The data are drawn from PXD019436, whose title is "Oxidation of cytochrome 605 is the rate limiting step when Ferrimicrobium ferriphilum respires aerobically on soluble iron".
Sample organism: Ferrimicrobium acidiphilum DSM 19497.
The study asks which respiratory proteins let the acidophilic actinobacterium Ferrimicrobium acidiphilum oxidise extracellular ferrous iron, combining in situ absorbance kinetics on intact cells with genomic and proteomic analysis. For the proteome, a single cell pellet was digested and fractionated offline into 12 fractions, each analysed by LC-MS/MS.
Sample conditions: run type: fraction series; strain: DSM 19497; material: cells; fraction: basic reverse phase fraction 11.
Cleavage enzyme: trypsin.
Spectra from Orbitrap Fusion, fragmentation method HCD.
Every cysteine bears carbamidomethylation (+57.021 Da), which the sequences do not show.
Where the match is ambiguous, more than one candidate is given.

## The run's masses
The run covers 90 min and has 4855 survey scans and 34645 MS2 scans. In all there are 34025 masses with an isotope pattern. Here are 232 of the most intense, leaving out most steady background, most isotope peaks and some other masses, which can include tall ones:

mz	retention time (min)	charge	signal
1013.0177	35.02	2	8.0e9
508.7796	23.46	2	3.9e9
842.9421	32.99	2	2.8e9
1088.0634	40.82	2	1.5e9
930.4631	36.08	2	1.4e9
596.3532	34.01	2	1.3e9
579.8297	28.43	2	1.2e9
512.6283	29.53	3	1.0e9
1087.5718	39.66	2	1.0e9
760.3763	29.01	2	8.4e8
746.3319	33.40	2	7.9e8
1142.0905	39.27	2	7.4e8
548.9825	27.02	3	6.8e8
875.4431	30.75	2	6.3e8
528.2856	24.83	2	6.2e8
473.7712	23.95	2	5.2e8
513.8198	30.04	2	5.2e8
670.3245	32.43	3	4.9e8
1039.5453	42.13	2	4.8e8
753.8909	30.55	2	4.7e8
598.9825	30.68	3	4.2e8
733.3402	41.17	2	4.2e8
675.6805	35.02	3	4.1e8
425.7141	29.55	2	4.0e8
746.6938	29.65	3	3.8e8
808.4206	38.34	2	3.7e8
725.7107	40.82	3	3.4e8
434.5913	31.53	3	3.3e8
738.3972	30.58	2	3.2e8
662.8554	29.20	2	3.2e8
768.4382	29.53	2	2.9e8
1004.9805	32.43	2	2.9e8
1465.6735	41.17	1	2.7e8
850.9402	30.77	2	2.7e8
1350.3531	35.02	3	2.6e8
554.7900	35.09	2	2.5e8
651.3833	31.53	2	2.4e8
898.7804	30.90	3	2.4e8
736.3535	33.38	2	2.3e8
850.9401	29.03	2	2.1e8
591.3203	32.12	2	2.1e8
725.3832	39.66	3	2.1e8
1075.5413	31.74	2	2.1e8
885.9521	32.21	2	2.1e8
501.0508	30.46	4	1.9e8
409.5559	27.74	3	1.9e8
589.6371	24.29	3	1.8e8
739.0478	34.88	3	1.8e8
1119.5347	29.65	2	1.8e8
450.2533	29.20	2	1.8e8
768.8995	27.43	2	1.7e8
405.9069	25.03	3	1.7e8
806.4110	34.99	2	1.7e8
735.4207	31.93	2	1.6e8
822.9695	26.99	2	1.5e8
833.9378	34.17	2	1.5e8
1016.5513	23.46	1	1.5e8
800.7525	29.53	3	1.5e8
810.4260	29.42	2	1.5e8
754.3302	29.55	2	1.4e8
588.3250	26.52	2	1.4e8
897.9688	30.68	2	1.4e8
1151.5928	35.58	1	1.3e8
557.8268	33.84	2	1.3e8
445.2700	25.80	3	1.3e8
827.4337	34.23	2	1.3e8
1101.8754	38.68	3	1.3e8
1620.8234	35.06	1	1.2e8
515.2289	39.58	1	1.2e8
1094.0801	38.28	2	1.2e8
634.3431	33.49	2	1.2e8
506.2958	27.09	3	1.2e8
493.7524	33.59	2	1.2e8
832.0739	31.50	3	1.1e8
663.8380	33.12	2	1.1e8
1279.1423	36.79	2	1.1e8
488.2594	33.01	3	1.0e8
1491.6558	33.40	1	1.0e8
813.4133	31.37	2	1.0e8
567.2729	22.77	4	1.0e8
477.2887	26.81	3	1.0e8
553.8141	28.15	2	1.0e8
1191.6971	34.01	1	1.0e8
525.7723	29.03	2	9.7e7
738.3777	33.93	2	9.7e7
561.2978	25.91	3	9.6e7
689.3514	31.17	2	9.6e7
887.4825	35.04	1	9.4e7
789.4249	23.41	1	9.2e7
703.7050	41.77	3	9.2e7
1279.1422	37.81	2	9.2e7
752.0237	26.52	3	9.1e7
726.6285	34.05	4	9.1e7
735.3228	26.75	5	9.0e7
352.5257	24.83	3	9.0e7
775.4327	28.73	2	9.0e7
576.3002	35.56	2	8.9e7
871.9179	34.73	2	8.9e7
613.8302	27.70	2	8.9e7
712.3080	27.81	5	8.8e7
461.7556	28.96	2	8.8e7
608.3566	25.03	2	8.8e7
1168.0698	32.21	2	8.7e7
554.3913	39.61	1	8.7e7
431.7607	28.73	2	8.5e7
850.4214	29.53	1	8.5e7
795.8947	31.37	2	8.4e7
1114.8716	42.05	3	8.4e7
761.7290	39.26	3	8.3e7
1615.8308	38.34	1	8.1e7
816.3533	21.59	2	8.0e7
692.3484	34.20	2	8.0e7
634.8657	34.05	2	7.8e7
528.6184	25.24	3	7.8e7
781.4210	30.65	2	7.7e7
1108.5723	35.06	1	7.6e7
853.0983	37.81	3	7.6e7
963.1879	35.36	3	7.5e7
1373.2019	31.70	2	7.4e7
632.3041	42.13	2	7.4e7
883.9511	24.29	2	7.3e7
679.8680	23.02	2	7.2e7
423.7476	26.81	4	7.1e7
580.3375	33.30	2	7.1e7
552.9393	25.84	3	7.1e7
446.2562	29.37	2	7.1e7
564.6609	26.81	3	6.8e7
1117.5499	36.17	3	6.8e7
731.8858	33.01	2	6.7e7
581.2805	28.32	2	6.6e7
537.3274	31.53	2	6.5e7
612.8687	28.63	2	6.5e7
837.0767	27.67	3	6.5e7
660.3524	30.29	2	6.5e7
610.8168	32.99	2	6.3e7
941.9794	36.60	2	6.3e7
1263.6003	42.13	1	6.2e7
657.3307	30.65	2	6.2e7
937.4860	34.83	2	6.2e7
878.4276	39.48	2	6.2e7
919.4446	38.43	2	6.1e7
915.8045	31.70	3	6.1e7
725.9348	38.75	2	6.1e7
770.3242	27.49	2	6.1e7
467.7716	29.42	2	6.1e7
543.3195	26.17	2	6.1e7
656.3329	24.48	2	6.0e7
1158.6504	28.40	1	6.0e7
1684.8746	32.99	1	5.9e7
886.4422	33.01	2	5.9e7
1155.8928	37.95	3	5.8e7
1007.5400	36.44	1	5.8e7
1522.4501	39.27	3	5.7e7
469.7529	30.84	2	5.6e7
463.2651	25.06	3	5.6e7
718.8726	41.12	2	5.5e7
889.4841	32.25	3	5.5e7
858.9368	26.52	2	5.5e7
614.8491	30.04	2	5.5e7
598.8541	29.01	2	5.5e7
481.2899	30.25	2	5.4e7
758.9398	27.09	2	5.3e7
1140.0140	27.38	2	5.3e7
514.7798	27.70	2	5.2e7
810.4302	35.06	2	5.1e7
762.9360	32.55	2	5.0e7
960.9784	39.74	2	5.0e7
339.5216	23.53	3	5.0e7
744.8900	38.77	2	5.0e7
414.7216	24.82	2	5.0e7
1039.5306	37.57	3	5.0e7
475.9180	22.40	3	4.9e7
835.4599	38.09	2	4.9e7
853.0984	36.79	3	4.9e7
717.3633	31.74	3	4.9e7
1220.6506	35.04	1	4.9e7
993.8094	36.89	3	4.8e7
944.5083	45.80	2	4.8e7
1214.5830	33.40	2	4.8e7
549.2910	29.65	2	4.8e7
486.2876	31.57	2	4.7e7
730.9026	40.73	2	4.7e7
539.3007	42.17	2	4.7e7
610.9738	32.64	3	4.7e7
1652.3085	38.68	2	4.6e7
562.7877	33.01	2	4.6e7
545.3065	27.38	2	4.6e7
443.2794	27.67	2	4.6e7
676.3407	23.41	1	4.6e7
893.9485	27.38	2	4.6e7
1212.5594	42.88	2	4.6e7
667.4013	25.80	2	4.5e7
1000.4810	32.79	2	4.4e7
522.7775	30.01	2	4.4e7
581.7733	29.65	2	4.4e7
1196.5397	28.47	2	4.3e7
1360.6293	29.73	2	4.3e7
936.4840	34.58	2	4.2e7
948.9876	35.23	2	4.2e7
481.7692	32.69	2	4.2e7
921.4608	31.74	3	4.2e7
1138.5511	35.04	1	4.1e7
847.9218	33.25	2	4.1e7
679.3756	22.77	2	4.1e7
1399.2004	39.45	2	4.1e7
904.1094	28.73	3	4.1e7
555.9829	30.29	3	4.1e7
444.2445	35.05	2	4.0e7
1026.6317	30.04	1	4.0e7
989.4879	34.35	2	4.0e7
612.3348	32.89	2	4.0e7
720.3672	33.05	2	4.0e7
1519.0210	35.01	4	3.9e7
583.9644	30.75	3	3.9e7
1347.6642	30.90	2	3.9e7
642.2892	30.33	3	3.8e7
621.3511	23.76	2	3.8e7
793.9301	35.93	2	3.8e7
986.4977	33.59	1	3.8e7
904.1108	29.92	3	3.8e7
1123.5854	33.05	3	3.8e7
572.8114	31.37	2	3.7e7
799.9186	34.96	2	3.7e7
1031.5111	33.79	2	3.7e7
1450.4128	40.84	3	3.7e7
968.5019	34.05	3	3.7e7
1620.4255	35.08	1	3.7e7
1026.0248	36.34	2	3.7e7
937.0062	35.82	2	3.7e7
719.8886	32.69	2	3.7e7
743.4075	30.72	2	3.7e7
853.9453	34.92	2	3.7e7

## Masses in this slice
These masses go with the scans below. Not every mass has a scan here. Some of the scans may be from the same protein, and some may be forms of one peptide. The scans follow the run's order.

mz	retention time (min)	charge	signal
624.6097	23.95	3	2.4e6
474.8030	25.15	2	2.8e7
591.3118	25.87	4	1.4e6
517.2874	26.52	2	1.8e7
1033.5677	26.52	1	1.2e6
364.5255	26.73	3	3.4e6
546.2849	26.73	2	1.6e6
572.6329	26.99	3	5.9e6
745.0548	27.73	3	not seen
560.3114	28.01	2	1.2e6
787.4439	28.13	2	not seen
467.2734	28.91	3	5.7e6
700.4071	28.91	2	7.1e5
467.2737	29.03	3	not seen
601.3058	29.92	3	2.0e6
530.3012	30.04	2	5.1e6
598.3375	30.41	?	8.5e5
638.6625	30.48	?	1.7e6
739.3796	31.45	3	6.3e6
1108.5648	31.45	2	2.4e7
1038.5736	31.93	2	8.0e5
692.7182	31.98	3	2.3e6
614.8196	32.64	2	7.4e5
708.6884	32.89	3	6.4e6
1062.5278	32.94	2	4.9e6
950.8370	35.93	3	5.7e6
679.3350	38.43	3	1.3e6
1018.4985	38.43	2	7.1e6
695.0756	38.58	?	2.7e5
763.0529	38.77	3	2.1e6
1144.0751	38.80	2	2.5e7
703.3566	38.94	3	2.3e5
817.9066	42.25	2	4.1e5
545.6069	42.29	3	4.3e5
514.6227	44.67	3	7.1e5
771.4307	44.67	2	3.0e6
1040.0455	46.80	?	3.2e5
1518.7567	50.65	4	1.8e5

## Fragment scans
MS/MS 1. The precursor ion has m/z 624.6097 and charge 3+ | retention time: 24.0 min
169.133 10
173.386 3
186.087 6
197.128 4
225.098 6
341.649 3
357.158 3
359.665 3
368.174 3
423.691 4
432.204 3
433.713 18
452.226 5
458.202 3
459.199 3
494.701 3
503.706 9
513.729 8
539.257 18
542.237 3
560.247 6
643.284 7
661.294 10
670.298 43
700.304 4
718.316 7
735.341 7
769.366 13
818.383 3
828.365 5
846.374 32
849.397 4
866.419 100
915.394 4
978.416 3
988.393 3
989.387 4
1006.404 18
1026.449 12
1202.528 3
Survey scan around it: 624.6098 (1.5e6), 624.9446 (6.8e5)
Fragment matches:
| m/z | ion |
|---|---|
| 169.133 | int. PV-28 |
| 186.087 | int. GQ |
| 197.128 | int. PV |
| 225.098 | b2 |
| 357.158 | int. CPV |
| 359.665 | b7^2+ |
| 423.691 | b8^2+ |
| 433.713 | y7^2+ |
| 452.226 | y3 |
| 459.199 | b4 |
| 494.701 | b9-18^2+ |
| 503.706 | b9^2+ |
| 513.729 | y8^2+ |
| 539.257 | y4 |
| 542.237 | b5-18 |
| 560.247 | b5 |
| 643.284 | b6-18 |
| 661.294 | b6 |
| 670.298 | y5 |
| 700.304 | b7-18 |
| 718.316 | b7 |
| 769.366 | y6 |
| 818.383 | a8 |
| 828.365 | b8-18 |
| 846.374 | b8 |
| 849.397 | y7-17 |
| 866.419 | y7 |
| 978.416 | a9 |
| 988.393 | b9-18 |
| 989.387 | b9-17 |
| 1006.404 | b9 |
| 1026.449 | y8 |
| 1202.528 | b11 |
Sequence: SHSFTTGQCPVMSYNR
Probability correct: 99%
Protein: Glutathione-independent formaldehyde dehydrogenase (fdhA, A0A0D8FW21)

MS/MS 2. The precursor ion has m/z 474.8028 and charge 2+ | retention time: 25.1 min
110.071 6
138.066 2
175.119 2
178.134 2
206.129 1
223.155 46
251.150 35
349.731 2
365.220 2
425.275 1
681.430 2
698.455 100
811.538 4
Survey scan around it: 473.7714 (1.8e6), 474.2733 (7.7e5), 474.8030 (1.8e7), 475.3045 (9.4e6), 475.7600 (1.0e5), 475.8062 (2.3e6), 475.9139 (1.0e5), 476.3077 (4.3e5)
Fragment matches:
| m/z | ion |
|---|---|
| 110.071 | imm H |
| 175.119 | y1 |
| 223.155 | a2 |
| 251.150 | b2 |
| 349.731 | y6^2+ |
| 425.275 | int. IPIT |
| 681.430 | y6-17 |
| 698.455 | y6 |
| 811.538 | y7 |
Sequence: HIPITLVR
Probability correct: 90%
Protein: DUF4232 domain-containing protein (FEAC_30090, A0A0D8FQ44)

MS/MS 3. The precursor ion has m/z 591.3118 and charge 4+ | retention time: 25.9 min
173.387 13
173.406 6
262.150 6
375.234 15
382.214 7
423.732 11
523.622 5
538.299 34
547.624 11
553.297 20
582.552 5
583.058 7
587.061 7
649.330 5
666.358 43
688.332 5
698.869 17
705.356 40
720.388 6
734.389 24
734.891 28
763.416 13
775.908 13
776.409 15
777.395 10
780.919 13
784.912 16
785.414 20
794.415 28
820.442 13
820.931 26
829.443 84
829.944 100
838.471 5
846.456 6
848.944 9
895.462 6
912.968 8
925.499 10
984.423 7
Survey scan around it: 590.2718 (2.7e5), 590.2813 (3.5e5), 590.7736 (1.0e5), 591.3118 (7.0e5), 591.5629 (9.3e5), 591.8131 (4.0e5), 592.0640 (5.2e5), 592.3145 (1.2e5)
Fragment matches:
| m/z | ion |
|---|---|
| 262.150 | y2 |
| 375.234 | y3 |
| 538.299 | y4 |
| 553.297 | y15^3+ |
| 587.061 | parent-17^4+ |
| 649.330 | y5-17 |
| 666.358 | y5 |
| 688.332 | b6-17 |
| 698.869 | b13^2+ |
| 705.356 | b6 |
| 734.389 | b14^2+ |
| 734.891 | b14^2+ iso1 |
| 775.908 | b15-18^2+ |
| 776.409 | y6-18 |
| 777.395 | y6-17 |
| 780.919 | y14^2+ |
| 784.912 | b15^2+ |
| 785.414 | b15^2+ iso1 |
| 794.415 | y6 |
| 820.442 | y15-18^2+ |
| 820.931 | y15-17^2+ |
| 829.443 | y15^2+ |
| 829.944 | y15^2+ iso1 |
| 848.944 | b16^2+ |
| 895.462 | y7 |
| 912.968 | b17^2+ |
Sequence: KQN[Deamidated]GYIPGVRPGQATQQYLSR
Probability correct: 70%
Close rivals: KQ[Deamidated]NGYIPGVRPGQATQQYLSR, 15%
Protein: Protein translocase subunit SecY (secY, A0A0D8FYR4)

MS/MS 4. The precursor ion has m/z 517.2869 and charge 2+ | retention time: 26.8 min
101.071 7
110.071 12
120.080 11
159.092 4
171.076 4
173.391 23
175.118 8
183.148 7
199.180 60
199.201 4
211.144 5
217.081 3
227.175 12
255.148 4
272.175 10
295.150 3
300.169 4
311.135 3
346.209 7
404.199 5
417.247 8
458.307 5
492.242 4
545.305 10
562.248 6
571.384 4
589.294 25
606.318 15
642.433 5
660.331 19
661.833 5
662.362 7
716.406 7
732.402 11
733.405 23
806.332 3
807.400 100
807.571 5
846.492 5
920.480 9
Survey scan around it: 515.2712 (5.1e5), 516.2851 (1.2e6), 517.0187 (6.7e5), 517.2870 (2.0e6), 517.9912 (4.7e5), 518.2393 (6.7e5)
Fragment matches:
| m/z | ion |
|---|---|
| 101.071 | imm Q |
| 120.080 | imm F |
| 199.180 | a2 |
| 227.175 | b2 |
| 346.209 | y4 |
| 404.199 | y8^2+ |
| 417.247 | y5 |
| 545.305 | y6 |
| 660.331 | y7 |
| 807.400 | y8 |
| 920.480 | y9 |
Sequence: LIFDQAGAAK
Probability correct: 99%
Protein: Protein translocase subunit SecY (secY, A0A0D8FYR4)

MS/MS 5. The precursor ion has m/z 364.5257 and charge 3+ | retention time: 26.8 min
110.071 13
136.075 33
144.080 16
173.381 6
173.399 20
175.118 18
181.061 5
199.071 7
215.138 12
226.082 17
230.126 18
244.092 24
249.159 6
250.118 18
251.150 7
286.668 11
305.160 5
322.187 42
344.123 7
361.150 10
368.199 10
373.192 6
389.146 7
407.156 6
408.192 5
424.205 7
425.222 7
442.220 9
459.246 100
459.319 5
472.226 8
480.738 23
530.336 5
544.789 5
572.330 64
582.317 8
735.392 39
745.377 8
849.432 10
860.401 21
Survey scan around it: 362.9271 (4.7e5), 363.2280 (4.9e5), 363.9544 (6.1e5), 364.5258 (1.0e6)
Fragment matches:
| m/z | ion |
|---|---|
| 110.071 | imm H |
| 136.075 | imm Y |
| 175.118 | y1 |
| 215.138 | a2 |
| 226.082 | int. EN-18 |
| 230.126 | y3^2+ |
| 244.092 | int. EN |
| 251.150 | int. LH |
| 286.668 | y4^2+ |
| 305.160 | y2-17 |
| 322.187 | y2 |
| 368.199 | y5^2+ |
| 389.146 | int. ENY-18 |
| 407.156 | int. ENY |
| 425.222 | y6^2+ |
| 442.220 | y3-17 |
| 459.246 | y3 |
| 480.738 | y7-18^2+ |
| 572.330 | y4 |
| 735.392 | y5 |
| 849.432 | y6 |
Sequence: IENYLHFR
Probability correct: 99%
Protein: ATP synthase gamma chain (atpG, A0A0D8FW94)

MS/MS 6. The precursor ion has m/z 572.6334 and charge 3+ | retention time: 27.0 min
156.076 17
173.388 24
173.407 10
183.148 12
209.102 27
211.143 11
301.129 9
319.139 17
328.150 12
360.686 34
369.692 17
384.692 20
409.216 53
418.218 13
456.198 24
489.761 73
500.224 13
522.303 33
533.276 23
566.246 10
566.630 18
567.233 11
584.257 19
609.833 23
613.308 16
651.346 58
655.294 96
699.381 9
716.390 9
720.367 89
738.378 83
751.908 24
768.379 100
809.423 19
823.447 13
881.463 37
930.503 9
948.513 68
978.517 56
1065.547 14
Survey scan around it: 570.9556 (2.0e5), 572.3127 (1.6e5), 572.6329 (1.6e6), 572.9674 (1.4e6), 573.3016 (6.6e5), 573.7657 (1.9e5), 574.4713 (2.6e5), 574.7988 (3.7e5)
Fragment matches:
| m/z | ion |
|---|---|
| 156.076 | y1 |
| 183.148 | int. PL-28 |
| 209.102 | b2 |
| 211.143 | int. PL |
| 301.129 | y2-18 |
| 319.139 | y2 |
| 328.150 | y5^2+ |
| 360.686 | b7-18^2+ |
| 369.692 | b7^2+ |
| 384.692 | y6^2+ |
| 409.216 | b4 |
| 418.218 | b8^2+ |
| 456.198 | y3 |
| 489.761 | y8^2+ |
| 500.224 | int. AQHY |
| 522.303 | b5 |
| 533.276 | y9^2+ |
| 566.246 | y4-18 |
| 566.630 | parent-18^3+ |
| 567.233 | y4-17 |
| 584.257 | y4 |
| 651.346 | b6 |
| 655.294 | y5 |
| 699.381 | b13^2+ |
| 720.367 | b7-18 |
| 738.378 | b7 |
| 768.379 | y6 |
| 881.463 | y7 |
| 930.503 | b9-18 |
| 948.513 | b9 |
| 978.517 | y8 |
| 1065.547 | y9 |
Sequence: HATVLESPLLAQHYH
Probability correct: 99%
Protein: Carbon monoxide dehydrogenase medium chain (cutM2, A0A0D8FV11)

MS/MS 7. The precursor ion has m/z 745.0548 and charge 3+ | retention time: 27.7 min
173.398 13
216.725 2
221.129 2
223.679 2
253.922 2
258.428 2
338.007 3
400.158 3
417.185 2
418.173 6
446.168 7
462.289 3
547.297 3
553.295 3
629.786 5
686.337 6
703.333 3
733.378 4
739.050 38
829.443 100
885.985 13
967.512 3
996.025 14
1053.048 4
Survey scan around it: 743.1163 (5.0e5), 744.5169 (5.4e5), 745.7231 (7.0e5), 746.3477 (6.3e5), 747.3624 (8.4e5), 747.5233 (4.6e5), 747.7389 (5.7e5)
Fragment matches:
| m/z | ion |
|---|---|
| 446.168 | b4-17 |
| 739.050 | parent-18^3+ |
| 829.443 | y15^2+ |
| 885.985 | y16^2+ |
| 967.512 | y17^2+ |
| 996.025 | y18^2+ |
| 1053.048 | y19^2+ |
Sequence: QNGYIPGVRPGQATQQYLSR
Probability correct: 90%
Protein: Protein translocase subunit SecY (secY, A0A0D8FYR4)

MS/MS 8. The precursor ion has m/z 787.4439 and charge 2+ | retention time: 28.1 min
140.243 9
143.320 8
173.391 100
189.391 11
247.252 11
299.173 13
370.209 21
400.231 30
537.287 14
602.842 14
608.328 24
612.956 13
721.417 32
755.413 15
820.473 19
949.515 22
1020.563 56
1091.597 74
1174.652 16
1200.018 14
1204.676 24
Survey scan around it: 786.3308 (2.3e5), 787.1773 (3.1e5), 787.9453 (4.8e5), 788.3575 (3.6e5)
Fragment matches:
| m/z | ion |
|---|---|
| 299.173 | b3 |
| 370.209 | b4 |
| 400.231 | y4 |
| 537.287 | y5 |
| 602.842 | y12^2+ |
| 608.328 | y6 |
| 721.417 | y7 |
| 820.473 | y8 |
| 949.515 | y9 |
| 1020.563 | y10 |
| 1091.597 | y11 |
| 1174.652 | b12 |
| 1204.676 | y12 |
Sequence: LGQALAAEVIAHPGAR
Probability correct: 99%
Protein: Putative sugar kinase YdjH (ydjH, A0A0D8FYT1)

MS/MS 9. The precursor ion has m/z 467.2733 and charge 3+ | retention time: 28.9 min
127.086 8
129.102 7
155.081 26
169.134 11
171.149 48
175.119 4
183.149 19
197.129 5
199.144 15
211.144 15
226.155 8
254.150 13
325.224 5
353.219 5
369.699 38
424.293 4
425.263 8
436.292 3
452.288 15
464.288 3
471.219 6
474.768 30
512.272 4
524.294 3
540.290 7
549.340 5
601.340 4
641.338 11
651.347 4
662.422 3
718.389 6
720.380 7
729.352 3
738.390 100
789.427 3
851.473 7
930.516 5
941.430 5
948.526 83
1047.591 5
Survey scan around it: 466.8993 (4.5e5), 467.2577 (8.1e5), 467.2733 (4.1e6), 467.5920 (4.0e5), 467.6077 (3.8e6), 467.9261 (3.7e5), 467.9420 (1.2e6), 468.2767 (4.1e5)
Fragment matches:
| m/z | ion |
|---|---|
| 127.086 | int. GP-28 |
| 155.081 | int. GP |
| 169.134 | int. PV-28 |
| 171.149 | a2 |
| 175.119 | y1 |
| 183.149 | int. PL-28 |
| 197.129 | int. PV |
| 199.144 | b2 |
| 211.144 | int. PL |
| 254.150 | int. VGP |
| 325.224 | a4 |
| 353.219 | b4 |
| 369.699 | y6^2+ |
| 424.293 | a5 |
| 425.263 | y3 |
| 452.288 | b5 |
| 474.768 | y8^2+ |
| 540.290 | y4 |
| 549.340 | b6 |
| 601.340 | y11^2+ |
| 641.338 | y5 |
| 662.422 | b7 |
| 720.380 | y6-18 |
| 738.390 | y6 |
| 851.473 | y7 |
| 930.516 | y8-18 |
| 948.526 | y8 |
| 1047.591 | y9 |
Sequence: VVGPVPLPTDIHR
Probability correct: 99%
Protein: Small ribosomal subunit protein uS10 (rpsJ, A0A0D8FX42)

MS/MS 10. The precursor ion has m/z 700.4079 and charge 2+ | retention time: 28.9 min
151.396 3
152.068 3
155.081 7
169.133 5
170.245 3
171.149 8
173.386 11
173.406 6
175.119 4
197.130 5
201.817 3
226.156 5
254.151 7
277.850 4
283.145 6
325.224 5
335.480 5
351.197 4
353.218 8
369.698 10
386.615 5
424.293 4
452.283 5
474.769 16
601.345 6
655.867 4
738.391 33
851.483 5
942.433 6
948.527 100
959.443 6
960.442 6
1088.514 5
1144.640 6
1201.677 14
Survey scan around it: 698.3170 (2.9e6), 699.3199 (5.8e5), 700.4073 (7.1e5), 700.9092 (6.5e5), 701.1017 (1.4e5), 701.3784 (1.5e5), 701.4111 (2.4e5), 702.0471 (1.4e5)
The same neutral mass as scan 9, in a different charge state and at about the same time. Shared peaks include scan 9's b5, y1, y6, y6^2+, y7, y8, y8^2+ and y11^2+.
Fragment matches:
| m/z | ion |
|---|---|
| 155.081 | int. GP |
| 169.133 | int. PV-28 |
| 171.149 | a2 |
| 175.119 | y1 |
| 197.130 | int. PV |
| 254.151 | int. VGP |
| 325.224 | a4 |
| 353.218 | b4 |
| 369.698 | y6^2+ |
| 424.293 | a5 |
| 452.283 | b5 |
| 474.769 | y8^2+ |
| 601.345 | y11^2+ |
| 738.391 | y6 |
| 851.483 | y7 |
| 948.527 | y8 |
| 1144.640 | y10 |
| 1201.677 | y11 |
Sequence: VVGPVPLPTDIHR
Probability correct: 99%
Protein: Small ribosomal subunit protein uS10 (rpsJ, A0A0D8FX42)

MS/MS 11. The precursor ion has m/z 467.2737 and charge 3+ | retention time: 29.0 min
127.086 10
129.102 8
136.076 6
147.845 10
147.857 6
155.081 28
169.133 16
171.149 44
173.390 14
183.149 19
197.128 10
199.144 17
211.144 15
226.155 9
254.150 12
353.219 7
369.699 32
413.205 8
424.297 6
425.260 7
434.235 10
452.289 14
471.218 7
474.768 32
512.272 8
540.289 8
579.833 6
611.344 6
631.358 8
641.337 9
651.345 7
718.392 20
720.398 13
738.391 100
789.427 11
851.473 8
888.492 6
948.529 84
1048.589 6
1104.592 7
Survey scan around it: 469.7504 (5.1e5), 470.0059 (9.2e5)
The same precursor as scan 9 and at about the same time. The peaks in common include scan 9's y3, y4, y5, y6, y6^2+, y7, y8 and y8^2+.
Fragment matches:
| m/z | ion |
|---|---|
| 127.086 | int. GP-28 |
| 155.081 | int. GP |
| 171.149 | a2 |
| 183.149 | int. PL-28 |
| 199.144 | b2 |
| 211.144 | int. PL |
| 254.150 | int. VGP |
| 353.219 | b4 |
| 369.699 | y6^2+ |
| 425.260 | y3 |
| 452.289 | b5 |
| 474.768 | y8^2+ |
| 540.289 | y4 |
| 641.337 | y5 |
| 738.391 | y6 |
| 851.473 | y7 |
| 948.529 | y8 |
Sequence: VVGPVPLPTDIHR
Probability correct: 99%
Protein: Small ribosomal subunit protein uS10 (rpsJ, A0A0D8FX42)
Probably mixed in: VPVSEVASYLHAK/3 at m/z 467.26, with b2 197.128, b5 512.272, b6 611.344, y5 631.358, y6 718.392, y7 789.427, y8 888.492

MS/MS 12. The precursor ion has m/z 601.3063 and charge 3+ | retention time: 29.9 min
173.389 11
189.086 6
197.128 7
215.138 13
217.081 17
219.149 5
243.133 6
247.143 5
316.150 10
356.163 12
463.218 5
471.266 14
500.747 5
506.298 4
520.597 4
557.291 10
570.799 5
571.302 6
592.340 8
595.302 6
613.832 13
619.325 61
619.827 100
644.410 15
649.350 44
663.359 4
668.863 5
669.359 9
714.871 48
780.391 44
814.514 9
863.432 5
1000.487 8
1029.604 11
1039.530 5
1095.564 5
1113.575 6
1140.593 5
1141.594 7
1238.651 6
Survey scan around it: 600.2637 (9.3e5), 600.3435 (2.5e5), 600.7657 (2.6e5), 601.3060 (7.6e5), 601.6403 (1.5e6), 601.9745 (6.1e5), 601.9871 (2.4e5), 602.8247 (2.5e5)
Fragment matches: no assignments
Sequence: unknown

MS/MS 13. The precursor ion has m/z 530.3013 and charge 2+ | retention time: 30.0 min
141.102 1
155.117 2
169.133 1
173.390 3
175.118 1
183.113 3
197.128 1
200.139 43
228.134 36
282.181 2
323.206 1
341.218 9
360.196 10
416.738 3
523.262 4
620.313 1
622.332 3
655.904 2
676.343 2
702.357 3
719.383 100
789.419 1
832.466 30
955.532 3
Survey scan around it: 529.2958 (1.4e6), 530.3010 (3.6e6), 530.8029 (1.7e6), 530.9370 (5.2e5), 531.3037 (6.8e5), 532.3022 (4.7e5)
Fragment matches:
| m/z | ion |
|---|---|
| 169.133 | int. PV-28 |
| 175.118 | y1 |
| 197.128 | int. PV |
| 200.139 | a2 |
| 228.134 | b2 |
| 323.206 | b3-18 |
| 341.218 | b3 |
| 360.196 | y6^2+ |
| 416.738 | y7^2+ |
| 523.262 | y4 |
| 622.332 | y5 |
| 702.357 | y6-17 |
| 719.383 | y6 |
| 832.466 | y7 |
Sequence: NIIPVNSFR
Probability correct: 99%
Protein: Protein translocase subunit SecY (secY, A0A0D8FYR4)

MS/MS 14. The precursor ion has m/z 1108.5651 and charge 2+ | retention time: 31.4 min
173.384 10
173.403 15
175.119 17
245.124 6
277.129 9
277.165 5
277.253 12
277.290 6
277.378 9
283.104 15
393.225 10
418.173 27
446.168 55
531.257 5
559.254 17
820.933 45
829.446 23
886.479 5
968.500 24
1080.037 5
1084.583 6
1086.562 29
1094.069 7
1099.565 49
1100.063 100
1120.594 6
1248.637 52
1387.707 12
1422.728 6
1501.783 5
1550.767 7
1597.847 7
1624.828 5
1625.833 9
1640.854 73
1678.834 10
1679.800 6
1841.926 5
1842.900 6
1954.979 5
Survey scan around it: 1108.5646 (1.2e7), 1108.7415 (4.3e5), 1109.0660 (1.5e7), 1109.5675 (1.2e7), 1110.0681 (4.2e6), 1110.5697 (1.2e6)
Fragment matches:
| m/z | ion |
|---|---|
| 175.119 | y1 |
| 245.124 | y2-17 |
| 283.104 | b3 |
| 418.173 | a4 |
| 446.168 | b4 |
| 531.257 | a5 |
| 559.254 | b5 |
| 820.933 | y15-17^2+ |
| 829.446 | y15^2+ |
| 968.500 | b9 |
| 1099.565 | parent-18^2+ |
| 1100.063 | parent-17^2+ |
| 1248.637 | y11 |
| 1387.707 | y12-17 |
| 1422.728 | b14 |
| 1550.767 | b15 |
| 1640.854 | y15-17 |
| 1678.834 | b16 |
| 1954.979 | b18 |
Sequence: [Gln->pyro-Glu]-QNGYIPGVRPGQATQQYLSR
Probability correct: 99%
Protein: Protein translocase subunit SecY (secY, A0A0D8FYR4)

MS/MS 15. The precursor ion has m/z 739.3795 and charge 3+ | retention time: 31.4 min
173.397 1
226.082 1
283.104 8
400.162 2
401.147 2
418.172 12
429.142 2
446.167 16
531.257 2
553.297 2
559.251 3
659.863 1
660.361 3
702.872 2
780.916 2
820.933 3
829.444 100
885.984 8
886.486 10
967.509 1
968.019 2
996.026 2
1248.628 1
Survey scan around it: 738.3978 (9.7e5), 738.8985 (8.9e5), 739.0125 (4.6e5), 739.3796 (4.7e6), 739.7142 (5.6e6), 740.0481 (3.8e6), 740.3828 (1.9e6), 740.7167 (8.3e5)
The same neutral mass as scan 14, in a different charge state and at about the same time. The peaks in common include that scan's b3, b4, b5, y11 and y15^2+.
Fragment matches:
| m/z | ion |
|---|---|
| 226.082 | b2 |
| 283.104 | b3 |
| 418.172 | a4 |
| 429.142 | b4-17 |
| 446.167 | b4 |
| 531.257 | a5 |
| 559.251 | b5 |
| 702.872 | y12^2+ |
| 780.916 | y14^2+ |
| 820.933 | y15-17^2+ |
| 829.444 | y15^2+ |
| 885.984 | y16^2+ |
| 886.486 | y16^2+ iso1 |
| 967.509 | y17^2+ |
| 996.026 | y18^2+ |
| 1248.628 | y11 |
Sequence: [Gln->pyro-Glu]-QNGYIPGVRPGQATQQYLSR
Probability correct: 90%
Protein: Protein translocase subunit SecY (secY, A0A0D8FYR4)

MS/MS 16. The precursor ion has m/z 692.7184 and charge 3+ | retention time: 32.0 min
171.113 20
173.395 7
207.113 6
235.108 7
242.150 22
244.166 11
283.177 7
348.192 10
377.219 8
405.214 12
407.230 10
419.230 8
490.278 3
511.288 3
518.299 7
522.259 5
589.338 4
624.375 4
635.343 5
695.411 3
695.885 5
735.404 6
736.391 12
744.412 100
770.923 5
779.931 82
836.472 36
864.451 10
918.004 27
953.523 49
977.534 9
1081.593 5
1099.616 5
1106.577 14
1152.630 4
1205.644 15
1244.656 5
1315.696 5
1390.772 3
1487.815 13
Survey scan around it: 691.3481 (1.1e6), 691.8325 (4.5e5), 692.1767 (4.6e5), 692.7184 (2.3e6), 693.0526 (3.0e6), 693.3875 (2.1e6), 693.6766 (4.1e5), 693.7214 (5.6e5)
Fragment matches:
| m/z | ion |
|---|---|
| 171.113 | b2 |
| 207.113 | int. AY-28 |
| 235.108 | int. AY |
| 242.150 | b3 |
| 244.166 | y2 |
| 283.177 | int. PGK |
| 348.192 | int. AYI |
| 377.219 | a4 |
| 405.214 | b4 |
| 407.230 | y3 |
| 419.230 | int. AYIA |
| 511.288 | int. PGKVE |
| 518.299 | b5 |
| 522.259 | y4 |
| 589.338 | b6 |
| 624.375 | int. PGKVEI |
| 635.343 | y5 |
| 695.885 | y12^2+ |
| 735.404 | y13-18^2+ |
| 736.391 | y6 |
| 744.412 | y13^2+ |
| 770.923 | y14-18^2+ |
| 779.931 | y14^2+ |
| 836.472 | y15^2+ |
| 864.451 | y7 |
| 918.004 | y16^2+ |
| 953.523 | y17^2+ |
| 977.534 | y8 |
| 1099.616 | b11 |
| 1106.577 | y9 |
| 1205.644 | y10 |
| 1390.772 | y12 |
| 1487.815 | y13 |
Sequence: AVAYIAPGKVEIQTIDYPK
Probability correct: 99%
Protein: Glutathione-independent formaldehyde dehydrogenase (fdhA, A0A0D8FW21)

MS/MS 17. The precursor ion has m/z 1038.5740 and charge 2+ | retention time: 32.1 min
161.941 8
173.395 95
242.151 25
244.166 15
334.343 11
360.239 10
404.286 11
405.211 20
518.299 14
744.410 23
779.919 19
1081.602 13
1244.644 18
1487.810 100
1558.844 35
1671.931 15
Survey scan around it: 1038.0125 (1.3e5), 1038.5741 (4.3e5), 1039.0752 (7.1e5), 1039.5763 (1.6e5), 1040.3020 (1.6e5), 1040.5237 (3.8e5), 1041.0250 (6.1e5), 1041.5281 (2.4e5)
Same neutral mass as scan 16, at another charge and at about the same time. Recurring here: scan 16's b3, b4, b5, y2, y13, y13^2+ and y14^2+.
Fragment matches:
| m/z | ion |
|---|---|
| 242.151 | b3 |
| 244.166 | y2 |
| 405.211 | b4 |
| 518.299 | b5 |
| 744.410 | y13^2+ |
| 779.919 | y14^2+ |
| 1081.602 | b11-18 |
| 1487.810 | y13 |
| 1558.844 | y14 |
| 1671.931 | y15 |
Sequence: AVAYIAPGKVEIQTIDYPK
Probability correct: 90%
Protein: Glutathione-independent formaldehyde dehydrogenase (fdhA, A0A0D8FW21)

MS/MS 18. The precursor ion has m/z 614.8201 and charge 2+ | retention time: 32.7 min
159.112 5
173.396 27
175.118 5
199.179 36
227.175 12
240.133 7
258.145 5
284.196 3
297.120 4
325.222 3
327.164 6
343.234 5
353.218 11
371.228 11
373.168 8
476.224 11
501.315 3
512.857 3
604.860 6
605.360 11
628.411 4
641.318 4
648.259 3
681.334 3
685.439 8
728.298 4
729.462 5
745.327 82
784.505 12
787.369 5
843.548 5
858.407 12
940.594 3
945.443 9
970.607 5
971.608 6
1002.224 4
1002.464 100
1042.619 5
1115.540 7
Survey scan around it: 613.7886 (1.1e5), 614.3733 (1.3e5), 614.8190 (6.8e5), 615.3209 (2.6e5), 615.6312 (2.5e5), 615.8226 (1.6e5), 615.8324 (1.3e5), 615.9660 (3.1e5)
Fragment matches:
| m/z | ion |
|---|---|
| 175.118 | y1 |
| 199.179 | a2 |
| 227.175 | b2 |
| 240.133 | int. IGS-18 |
| 258.145 | int. IGS |
| 284.196 | b3 |
| 343.234 | a4 |
| 353.218 | b4-18 |
| 371.228 | b4 |
| 373.168 | y6^2+ |
| 476.224 | y3 |
| 728.298 | y6-17 |
| 745.327 | y6 |
| 858.407 | y7 |
| 945.443 | y8 |
| 1002.464 | y9 |
| 1115.540 | y10 |
Sequence: IIGSLPGDWDR
Probability correct: 99%
Protein: Putative sugar kinase YdjH (ydjH, A0A0D8FYT1)

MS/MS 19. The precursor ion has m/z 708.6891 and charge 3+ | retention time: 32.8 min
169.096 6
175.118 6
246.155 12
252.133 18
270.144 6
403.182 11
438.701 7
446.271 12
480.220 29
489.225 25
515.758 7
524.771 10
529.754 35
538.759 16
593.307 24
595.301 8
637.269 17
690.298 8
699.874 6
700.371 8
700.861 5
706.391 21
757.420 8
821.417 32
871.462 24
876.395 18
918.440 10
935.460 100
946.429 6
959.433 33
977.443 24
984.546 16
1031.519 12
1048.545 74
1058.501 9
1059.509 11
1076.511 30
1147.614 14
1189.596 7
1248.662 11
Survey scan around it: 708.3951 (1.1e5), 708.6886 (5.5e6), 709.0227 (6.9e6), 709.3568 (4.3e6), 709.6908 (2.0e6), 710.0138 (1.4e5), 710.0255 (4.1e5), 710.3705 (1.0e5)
Fragment matches:
| m/z | ion |
|---|---|
| 169.096 | int. AP |
| 175.118 | y1 |
| 246.155 | y2 |
| 252.133 | int. PAT-18 |
| 270.144 | int. PAT |
| 403.182 | b10^2+ |
| 438.701 | b11^2+ |
| 446.271 | y4 |
| 480.220 | b12-18^2+ |
| 489.225 | b12^2+ |
| 524.771 | y9^2+ |
| 529.754 | b13-18^2+ |
| 538.759 | b13^2+ |
| 593.307 | y5 |
| 595.301 | b14^2+ |
| 637.269 | b8 |
| 690.298 | b9-18 |
| 699.874 | y13-18^2+ |
| 700.371 | y13-17^2+ |
| 706.391 | y6 |
| 757.420 | y7-64 |
| 821.417 | y7 |
| 871.462 | y8-64 |
| 876.395 | b11 |
| 918.440 | y8-17 |
| 935.460 | y8 |
| 959.433 | b12-18 |
| 977.443 | b12 |
| 984.546 | y9-64 |
| 1031.519 | y9-17 |
| 1048.545 | y9 |
| 1058.501 | b13-18 |
| 1059.509 | b13-18 iso1 |
| 1076.511 | b13 |
| 1147.614 | y10 |
| 1189.596 | b14 |
| 1248.662 | y11 |
Sequence: GHGAGAGEAPATVLNDIM[Oxidation]TVAR
Probability correct: 99%
Protein: Glutathione-independent formaldehyde dehydrogenase (fdhA, A0A0D8FW21)

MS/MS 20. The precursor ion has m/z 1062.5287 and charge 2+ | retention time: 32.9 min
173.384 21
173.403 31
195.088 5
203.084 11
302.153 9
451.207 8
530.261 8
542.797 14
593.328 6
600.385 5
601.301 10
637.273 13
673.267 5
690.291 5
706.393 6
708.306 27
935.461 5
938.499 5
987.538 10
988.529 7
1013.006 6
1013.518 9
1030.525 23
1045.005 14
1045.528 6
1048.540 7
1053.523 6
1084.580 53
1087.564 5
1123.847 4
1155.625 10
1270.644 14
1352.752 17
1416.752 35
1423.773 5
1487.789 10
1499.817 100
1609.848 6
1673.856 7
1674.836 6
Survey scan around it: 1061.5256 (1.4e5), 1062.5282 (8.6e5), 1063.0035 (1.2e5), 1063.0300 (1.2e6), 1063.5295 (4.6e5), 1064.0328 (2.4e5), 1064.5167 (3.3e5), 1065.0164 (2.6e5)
Same neutral mass as scan 19, in a different charge state and at about the same time. Shared peaks include that scan's b8, y6, y8 and y9.
Fragment matches:
| m/z | ion |
|---|---|
| 195.088 | b2 |
| 451.207 | b6 |
| 637.273 | b8 |
| 690.291 | b9-18 |
| 706.393 | y6 |
| 708.306 | b9 |
| 935.461 | y8 |
| 1030.525 | parent-64^2+ |
| 1048.540 | y9 |
| 1053.523 | parent-18^2+ |
| 1352.752 | y13-64 |
| 1416.752 | y13 |
| 1487.789 | y14 |
| 1609.848 | y16-64 |
| 1673.856 | y16 |
Sequence: GHGAGAGEAPATVLNDIM[Oxidation]TVAR
Probability correct: 90%
Protein: Glutathione-independent formaldehyde dehydrogenase (fdhA, A0A0D8FW21)

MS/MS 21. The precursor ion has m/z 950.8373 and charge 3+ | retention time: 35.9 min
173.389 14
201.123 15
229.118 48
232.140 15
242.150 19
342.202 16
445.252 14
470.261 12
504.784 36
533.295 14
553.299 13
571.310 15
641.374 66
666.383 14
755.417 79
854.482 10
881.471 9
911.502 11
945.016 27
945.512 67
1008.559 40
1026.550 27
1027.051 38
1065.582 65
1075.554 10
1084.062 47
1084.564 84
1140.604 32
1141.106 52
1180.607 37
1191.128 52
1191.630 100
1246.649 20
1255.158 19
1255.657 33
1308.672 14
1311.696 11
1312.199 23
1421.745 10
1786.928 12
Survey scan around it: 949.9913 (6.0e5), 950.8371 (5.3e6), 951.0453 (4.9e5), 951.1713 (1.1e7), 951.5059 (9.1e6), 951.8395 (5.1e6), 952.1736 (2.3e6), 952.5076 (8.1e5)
Fragment matches:
| m/z | ion |
|---|---|
| 201.123 | a2 |
| 229.118 | b2 |
| 232.140 | y2 |
| 242.150 | int. IQ |
| 342.202 | b3 |
| 445.252 | y4 |
| 470.261 | b4 |
| 504.784 | y10^2+ |
| 533.295 | y11^2+ |
| 553.299 | b5-18 |
| 571.310 | b5 |
| 641.374 | y6 |
| 666.383 | b6-18 |
| 755.417 | y7 |
| 854.482 | y8 |
| 911.502 | y9 |
| 945.016 | y18^2+ |
| 1008.559 | y10 |
| 1026.550 | y19^2+ |
| 1027.051 | y19^2+ iso1 |
| 1065.582 | y11 |
| 1075.554 | y20-17^2+ |
| 1084.062 | y20^2+ |
| 1084.564 | y20^2+ iso1 |
| 1140.604 | y21^2+ |
| 1141.106 | y21^2+ iso1 |
| 1180.607 | y12 |
| 1191.128 | y22^2+ |
| 1191.630 | y22^2+ iso1 |
| 1246.649 | y23-17^2+ |
| 1255.158 | y23^2+ |
| 1255.657 | y23^2+ iso1 |
| 1308.672 | y13 |
| 1311.696 | y24^2+ |
| 1312.199 | y24^2+ iso1 |
| 1421.745 | y14 |
Sequence: VEIQTIDYPKLELQDGPGVNPVNVGR
Probability correct: 99%
Protein: Glutathione-independent formaldehyde dehydrogenase (fdhA, A0A0D8FW21)

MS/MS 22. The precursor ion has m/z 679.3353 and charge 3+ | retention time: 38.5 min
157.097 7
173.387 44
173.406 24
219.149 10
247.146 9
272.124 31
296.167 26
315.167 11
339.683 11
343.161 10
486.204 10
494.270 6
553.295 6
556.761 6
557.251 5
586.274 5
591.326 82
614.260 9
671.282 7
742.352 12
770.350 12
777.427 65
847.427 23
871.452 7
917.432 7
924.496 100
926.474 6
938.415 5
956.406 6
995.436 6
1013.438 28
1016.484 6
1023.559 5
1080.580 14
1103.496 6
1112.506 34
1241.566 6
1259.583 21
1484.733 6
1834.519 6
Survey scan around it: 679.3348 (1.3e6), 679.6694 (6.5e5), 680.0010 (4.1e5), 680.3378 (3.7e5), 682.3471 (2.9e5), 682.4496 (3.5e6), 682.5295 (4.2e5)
Fragment matches:
| m/z | ion |
|---|---|
| 157.097 | b2 |
| 219.149 | int. VF-28 |
| 247.146 | int. VF |
| 272.124 | b3 |
| 296.167 | y5^2+ |
| 315.167 | a4 |
| 339.683 | y6^2+ |
| 343.161 | b4 |
| 486.204 | int. PICD |
| 494.270 | y4 |
| 553.295 | b6 |
| 591.326 | y5 |
| 614.260 | int. PICDQ |
| 671.282 | int. PICDQG |
| 742.352 | y13^2+ |
| 777.427 | y7 |
| 847.427 | y15^2+ |
| 924.496 | y8 |
| 938.415 | b9-18 |
| 956.406 | b9 |
| 995.436 | b10-18 |
| 1013.438 | b10 |
| 1023.559 | y9 |
| 1080.580 | y10 |
| 1112.506 | b11 |
| 1241.566 | b12-18 |
| 1259.583 | b12 |
Sequence: GVDAPICDQGVFVSPFTAR
Probability correct: 99%
Protein: DUF4232 domain-containing protein (FEAC_30090, A0A0D8FQ44)

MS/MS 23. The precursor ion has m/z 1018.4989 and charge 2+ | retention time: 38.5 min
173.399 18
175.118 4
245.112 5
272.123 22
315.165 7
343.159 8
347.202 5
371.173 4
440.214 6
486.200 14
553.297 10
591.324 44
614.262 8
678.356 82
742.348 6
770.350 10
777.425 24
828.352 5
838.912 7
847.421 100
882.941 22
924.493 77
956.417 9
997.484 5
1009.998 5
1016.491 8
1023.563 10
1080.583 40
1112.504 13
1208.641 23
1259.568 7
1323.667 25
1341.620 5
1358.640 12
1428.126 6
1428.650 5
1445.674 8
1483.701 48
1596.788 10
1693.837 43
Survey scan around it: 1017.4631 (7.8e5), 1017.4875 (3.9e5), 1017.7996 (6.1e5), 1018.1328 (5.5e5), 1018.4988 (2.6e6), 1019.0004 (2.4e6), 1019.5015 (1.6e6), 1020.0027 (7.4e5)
Same neutral mass as scan 22, in a different charge state and at about the same time. Shared peaks include that scan's b12, y5, y7, y8, y9, y10, y13^2+ and y15^2+.
Fragment matches:
| m/z | ion |
|---|---|
| 175.118 | y1 |
| 272.123 | b3 |
| 315.165 | a4 |
| 343.159 | b4 |
| 347.202 | y3 |
| 371.173 | int. PIC |
| 440.214 | b5 |
| 486.200 | int. PICD |
| 553.297 | b6 |
| 591.324 | y5 |
| 614.262 | int. PICDQ |
| 678.356 | y6 |
| 742.348 | y13^2+ |
| 777.425 | y7 |
| 828.352 | b8 |
| 838.912 | y15-17^2+ |
| 847.421 | y15^2+ |
| 882.941 | y16^2+ |
| 924.493 | y8 |
| 956.417 | b9 |
| 1023.563 | y9 |
| 1080.583 | y10 |
| 1112.504 | b11 |
| 1208.641 | y11 |
| 1259.568 | b12 |
| 1323.667 | y12 |
| 1341.620 | b13-17 |
| 1358.640 | b13 |
| 1428.650 | b14-17 |
| 1445.674 | b14 |
| 1483.701 | y13 |
| 1596.788 | y14 |
| 1693.837 | y15 |
Sequence: GVDAPICDQGVFVSPFTAR
Probability correct: 99%
Protein: DUF4232 domain-containing protein (FEAC_30090, A0A0D8FQ44)

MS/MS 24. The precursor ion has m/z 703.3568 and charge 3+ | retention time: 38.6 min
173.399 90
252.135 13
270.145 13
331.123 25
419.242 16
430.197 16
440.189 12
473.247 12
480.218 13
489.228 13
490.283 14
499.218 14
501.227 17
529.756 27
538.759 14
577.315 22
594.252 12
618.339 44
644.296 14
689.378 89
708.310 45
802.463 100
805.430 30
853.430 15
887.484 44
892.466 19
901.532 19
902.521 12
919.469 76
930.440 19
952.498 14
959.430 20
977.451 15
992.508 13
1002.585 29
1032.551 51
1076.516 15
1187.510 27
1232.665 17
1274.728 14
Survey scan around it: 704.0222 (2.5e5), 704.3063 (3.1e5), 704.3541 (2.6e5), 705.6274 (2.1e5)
Against scan 20, this peptide measures about 15.99 Da lighter. Shared peaks include that scan's b9. Shifted by that mass: scan 20's y8 to 919.469, y9 to 1032.551.
Fragment matches:
| m/z | ion |
|---|---|
| 252.135 | int. PAT-18 |
| 270.145 | int. PAT |
| 480.218 | b12-18^2+ |
| 489.228 | b12^2+ |
| 529.756 | b13-18^2+ |
| 538.759 | b13^2+ |
| 577.315 | y5 |
| 708.310 | b9 |
| 805.430 | y7 |
| 919.469 | y8 |
| 959.430 | b12-18 |
| 977.451 | b12 |
| 1032.551 | y9 |
| 1076.516 | b13 |
| 1232.665 | y11 |
Sequence: GHGAGAGEAPATVLNDIMTVAR
Probability correct: 90%
Protein: Glutathione-independent formaldehyde dehydrogenase (fdhA, A0A0D8FW21)

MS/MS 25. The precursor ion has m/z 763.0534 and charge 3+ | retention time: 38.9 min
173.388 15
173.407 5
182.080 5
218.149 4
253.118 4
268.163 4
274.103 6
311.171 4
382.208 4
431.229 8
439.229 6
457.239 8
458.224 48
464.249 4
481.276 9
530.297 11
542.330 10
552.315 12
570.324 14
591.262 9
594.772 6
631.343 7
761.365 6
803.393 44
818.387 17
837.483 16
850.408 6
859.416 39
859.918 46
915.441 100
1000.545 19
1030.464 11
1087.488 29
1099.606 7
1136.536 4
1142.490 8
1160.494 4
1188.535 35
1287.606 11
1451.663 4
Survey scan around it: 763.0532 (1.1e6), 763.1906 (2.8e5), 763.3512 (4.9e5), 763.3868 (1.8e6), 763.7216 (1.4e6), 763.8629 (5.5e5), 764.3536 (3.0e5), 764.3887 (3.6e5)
Fragment matches:
| m/z | ion |
|---|---|
| 218.149 | y2 |
| 268.163 | int. GIP |
| 274.103 | int. TGD |
| 382.208 | b5-18 |
| 431.229 | int. PGLY |
| 439.229 | b6-18 |
| 457.239 | b6 |
| 458.224 | y9^2+ |
| 530.297 | int. PGLYV |
| 542.330 | a7 |
| 552.315 | b7-18 |
| 570.324 | b7 |
| 591.262 | y5 |
| 594.772 | y12^2+ |
| 631.343 | int. PGLYVT |
| 761.365 | y7 |
| 818.387 | y8 |
| 837.483 | b10 |
| 850.408 | y17-18^2+ |
| 859.416 | y17^2+ |
| 859.918 | y17^2+ iso1 |
| 915.441 | y9 |
| 1000.545 | b11 |
| 1030.464 | y10 |
| 1087.488 | y11 |
| 1099.606 | b12 |
| 1188.535 | y12 |
| 1287.606 | y13 |
Sequence: AGASLGIPGLYVTGDPGGIDEEAK
Probability correct: 99%
Protein: Glutathione-independent formaldehyde dehydrogenase (fdhA, A0A0D8FW21)

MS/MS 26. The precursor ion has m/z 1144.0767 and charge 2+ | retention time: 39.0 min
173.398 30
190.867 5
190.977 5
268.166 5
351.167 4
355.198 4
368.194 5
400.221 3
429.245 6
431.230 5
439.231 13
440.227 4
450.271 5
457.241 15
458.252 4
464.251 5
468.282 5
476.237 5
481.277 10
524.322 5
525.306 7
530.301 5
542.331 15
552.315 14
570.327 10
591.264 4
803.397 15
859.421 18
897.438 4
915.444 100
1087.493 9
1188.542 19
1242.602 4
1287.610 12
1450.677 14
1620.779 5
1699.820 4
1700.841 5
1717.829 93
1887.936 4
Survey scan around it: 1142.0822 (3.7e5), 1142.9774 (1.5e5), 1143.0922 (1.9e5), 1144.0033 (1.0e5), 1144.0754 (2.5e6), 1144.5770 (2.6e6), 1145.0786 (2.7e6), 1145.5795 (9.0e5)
The same neutral mass as scan 25, at another charge and at about the same time. Recurring here: that scan's b6, b7, y5, y9, y11, y12, y13 and y17^2+.
Fragment matches:
| m/z | ion |
|---|---|
| 268.166 | int. GIP |
| 400.221 | b5 |
| 429.245 | a6 |
| 431.230 | int. PGLY |
| 439.231 | b6-18 |
| 457.241 | b6 |
| 476.237 | y4 |
| 530.301 | int. PGLYV |
| 542.331 | a7 |
| 552.315 | b7-18 |
| 570.327 | b7 |
| 591.264 | y5 |
| 859.421 | y17^2+ |
| 897.438 | y9-18 |
| 915.444 | y9 |
| 1087.493 | y11 |
| 1188.542 | y12 |
| 1287.610 | y13 |
| 1450.677 | y14 |
| 1620.779 | y16 |
| 1699.820 | y17-18 |
| 1717.829 | y17 |
| 1887.936 | y19 |
Sequence: AGASLGIPGLYVTGDPGGIDEEAK
Probability correct: 90%
Protein: Glutathione-independent formaldehyde dehydrogenase (fdhA, A0A0D8FW21)

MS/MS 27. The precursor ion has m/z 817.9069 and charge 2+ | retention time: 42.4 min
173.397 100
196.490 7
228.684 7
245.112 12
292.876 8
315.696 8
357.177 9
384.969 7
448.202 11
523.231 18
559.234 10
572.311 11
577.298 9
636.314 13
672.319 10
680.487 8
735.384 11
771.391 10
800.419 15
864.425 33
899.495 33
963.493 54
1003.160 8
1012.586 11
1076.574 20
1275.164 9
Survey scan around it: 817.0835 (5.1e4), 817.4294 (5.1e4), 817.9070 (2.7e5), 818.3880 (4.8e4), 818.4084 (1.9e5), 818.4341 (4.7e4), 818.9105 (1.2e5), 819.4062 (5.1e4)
Fragment matches:
| m/z | ion |
|---|---|
| 357.177 | int. LDQ |
| 523.231 | y4 |
| 559.234 | b5 |
| 572.311 | y5-64 |
| 636.314 | y5 |
| 672.319 | b6 |
| 735.384 | y6 |
| 771.391 | b7 |
| 864.425 | y7 |
| 899.495 | y8-64 |
| 963.493 | y8 |
| 1012.586 | y9-64 |
| 1076.574 | y9 |
Sequence: SDLDQIVEVLSNM[Oxidation]R
Probability correct: 90%
Protein: Putative sugar kinase YdjH (ydjH, A0A0D8FYT1)

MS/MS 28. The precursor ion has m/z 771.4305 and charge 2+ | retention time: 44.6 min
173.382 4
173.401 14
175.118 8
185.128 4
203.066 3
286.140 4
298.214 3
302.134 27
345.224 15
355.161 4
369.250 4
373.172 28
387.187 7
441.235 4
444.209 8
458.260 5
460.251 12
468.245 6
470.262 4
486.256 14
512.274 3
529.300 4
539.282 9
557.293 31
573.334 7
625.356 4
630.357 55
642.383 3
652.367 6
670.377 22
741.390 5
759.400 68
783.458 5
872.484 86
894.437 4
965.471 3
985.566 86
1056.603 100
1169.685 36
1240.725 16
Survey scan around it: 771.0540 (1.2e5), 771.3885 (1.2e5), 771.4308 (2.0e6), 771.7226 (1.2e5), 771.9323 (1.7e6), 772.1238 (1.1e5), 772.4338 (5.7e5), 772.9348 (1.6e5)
Fragment matches:
| m/z | ion |
|---|---|
| 175.118 | y1 |
| 185.128 | int. AL |
| 203.066 | b2 |
| 286.140 | int. DVA |
| 298.214 | int. LAL |
| 302.134 | b3 |
| 345.224 | y3 |
| 355.161 | b4-18 |
| 369.250 | int. ALAL |
| 373.172 | b4 |
| 458.260 | a5 |
| 460.251 | y4 |
| 468.245 | b5-18 |
| 486.256 | b5 |
| 529.300 | a6 |
| 539.282 | b6-18 |
| 557.293 | b6 |
| 573.334 | y5 |
| 630.357 | y6 |
| 642.383 | a7 |
| 652.367 | b7-18 |
| 670.377 | b7 |
| 741.390 | y7-18 |
| 759.400 | y7 |
| 783.458 | b8 |
| 872.484 | y8 |
| 985.566 | y9 |
| 1056.603 | y10 |
| 1169.685 | y11 |
| 1240.725 | y12 |
Sequence: SDVALALIEGIDAVR
Probability correct: 99%
Protein: Glutamate 5-kinase (proB, A0A0D8FYY1)

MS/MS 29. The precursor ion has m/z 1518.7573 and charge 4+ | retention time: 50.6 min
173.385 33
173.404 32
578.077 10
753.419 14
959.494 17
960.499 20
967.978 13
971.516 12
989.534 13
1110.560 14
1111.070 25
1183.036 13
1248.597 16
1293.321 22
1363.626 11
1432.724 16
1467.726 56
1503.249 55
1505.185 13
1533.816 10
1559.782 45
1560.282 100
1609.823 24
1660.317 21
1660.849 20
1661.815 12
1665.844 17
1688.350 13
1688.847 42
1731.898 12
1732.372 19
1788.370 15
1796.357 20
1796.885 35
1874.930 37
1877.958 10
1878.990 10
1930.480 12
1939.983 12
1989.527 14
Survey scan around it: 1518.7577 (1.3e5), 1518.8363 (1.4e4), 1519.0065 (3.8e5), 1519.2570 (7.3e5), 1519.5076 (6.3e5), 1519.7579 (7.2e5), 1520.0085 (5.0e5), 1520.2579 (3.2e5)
Fragment matches: no assignments
Sequence: unknown

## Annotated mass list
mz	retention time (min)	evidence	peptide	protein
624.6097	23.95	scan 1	SHSFTTGQCPVMSYNR	fdhA
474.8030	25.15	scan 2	HIPITLVR	DUF4232 domain-containing protein (A0A0D8FQ44)
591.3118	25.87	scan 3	KQN[Deamidated]GYIPGVRPGQATQQYLSR (site uncertain)	secY
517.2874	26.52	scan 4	LIFDQAGAAK	secY
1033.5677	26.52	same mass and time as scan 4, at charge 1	LIFDQAGAAK	secY
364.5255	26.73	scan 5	IENYLHFR	atpG
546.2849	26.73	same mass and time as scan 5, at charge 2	IENYLHFR	atpG
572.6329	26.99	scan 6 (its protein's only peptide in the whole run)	HATVLESPLLAQHYH	cutM2 (rests on one peptide)
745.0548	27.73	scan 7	QNGYIPGVRPGQATQQYLSR	secY
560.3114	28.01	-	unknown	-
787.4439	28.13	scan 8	LGQALAAEVIAHPGAR	ydjH
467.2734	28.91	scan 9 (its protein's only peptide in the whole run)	VVGPVPLPTDIHR	rpsJ (rests on one peptide)
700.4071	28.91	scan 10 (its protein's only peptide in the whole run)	VVGPVPLPTDIHR	rpsJ (rests on one peptide)
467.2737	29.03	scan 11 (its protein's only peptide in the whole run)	VVGPVPLPTDIHR	rpsJ (rests on one peptide)
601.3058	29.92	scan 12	unknown	-
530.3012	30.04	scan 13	NIIPVNSFR	secY
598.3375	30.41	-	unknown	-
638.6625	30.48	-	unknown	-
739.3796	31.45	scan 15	[Gln->pyro-Glu]-QNGYIPGVRPGQATQQYLSR	secY
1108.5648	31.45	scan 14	[Gln->pyro-Glu]-QNGYIPGVRPGQATQQYLSR	secY
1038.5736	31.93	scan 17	AVAYIAPGKVEIQTIDYPK	fdhA
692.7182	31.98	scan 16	AVAYIAPGKVEIQTIDYPK	fdhA
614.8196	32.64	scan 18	IIGSLPGDWDR	ydjH
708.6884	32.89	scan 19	GHGAGAGEAPATVLNDIM[Oxidation]TVAR	fdhA
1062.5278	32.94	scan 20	GHGAGAGEAPATVLNDIM[Oxidation]TVAR	fdhA
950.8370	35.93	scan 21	VEIQTIDYPKLELQDGPGVNPVNVGR	fdhA
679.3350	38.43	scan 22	GVDAPICDQGVFVSPFTAR	DUF4232 domain-containing protein (A0A0D8FQ44)
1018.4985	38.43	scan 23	GVDAPICDQGVFVSPFTAR	DUF4232 domain-containing protein (A0A0D8FQ44)
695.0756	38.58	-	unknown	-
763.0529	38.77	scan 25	AGASLGIPGLYVTGDPGGIDEEAK	fdhA
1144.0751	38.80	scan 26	AGASLGIPGLYVTGDPGGIDEEAK	fdhA
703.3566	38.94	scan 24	GHGAGAGEAPATVLNDIMTVAR	fdhA
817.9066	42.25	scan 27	SDLDQIVEVLSNM[Oxidation]R	ydjH
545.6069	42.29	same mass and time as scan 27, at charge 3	SDLDQIVEVLSNM[Oxidation]R	ydjH
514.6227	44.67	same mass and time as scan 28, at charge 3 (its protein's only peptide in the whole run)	SDVALALIEGIDAVR	proB (rests on one peptide)
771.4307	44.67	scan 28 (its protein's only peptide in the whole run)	SDVALALIEGIDAVR	proB (rests on one peptide)
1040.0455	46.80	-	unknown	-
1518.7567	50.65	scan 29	unknown	-

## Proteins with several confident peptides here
- Scans 1, 16, 17, 19, 20, 21, 24, 25 and 26: 5 peptides of Glutathione-independent formaldehyde dehydrogenase (fdhA, A0A0D8FW21). These scans cover residues 6-40, 278-323 and 338-353 of its 405 residues.
- Scans 2, 22 and 23: 2 peptides of DUF4232 domain-containing protein (FEAC_30090, A0A0D8FQ44). These scans cover residues 137-144 and 208-226 of its 233 residues.
- Scans 3, 4, 7, 13, 14 and 15: 4 peptides of Protein translocase subunit SecY (secY, A0A0D8FYR4). These scans cover residues 208-217, 290-298 and 344-364 of its 431 residues.
- Scans 8, 18 and 27: 3 peptides of Putative sugar kinase YdjH (ydjH, A0A0D8FYT1). These scans cover residues 46-56, 226-239 and 300-315 of its 334 residues.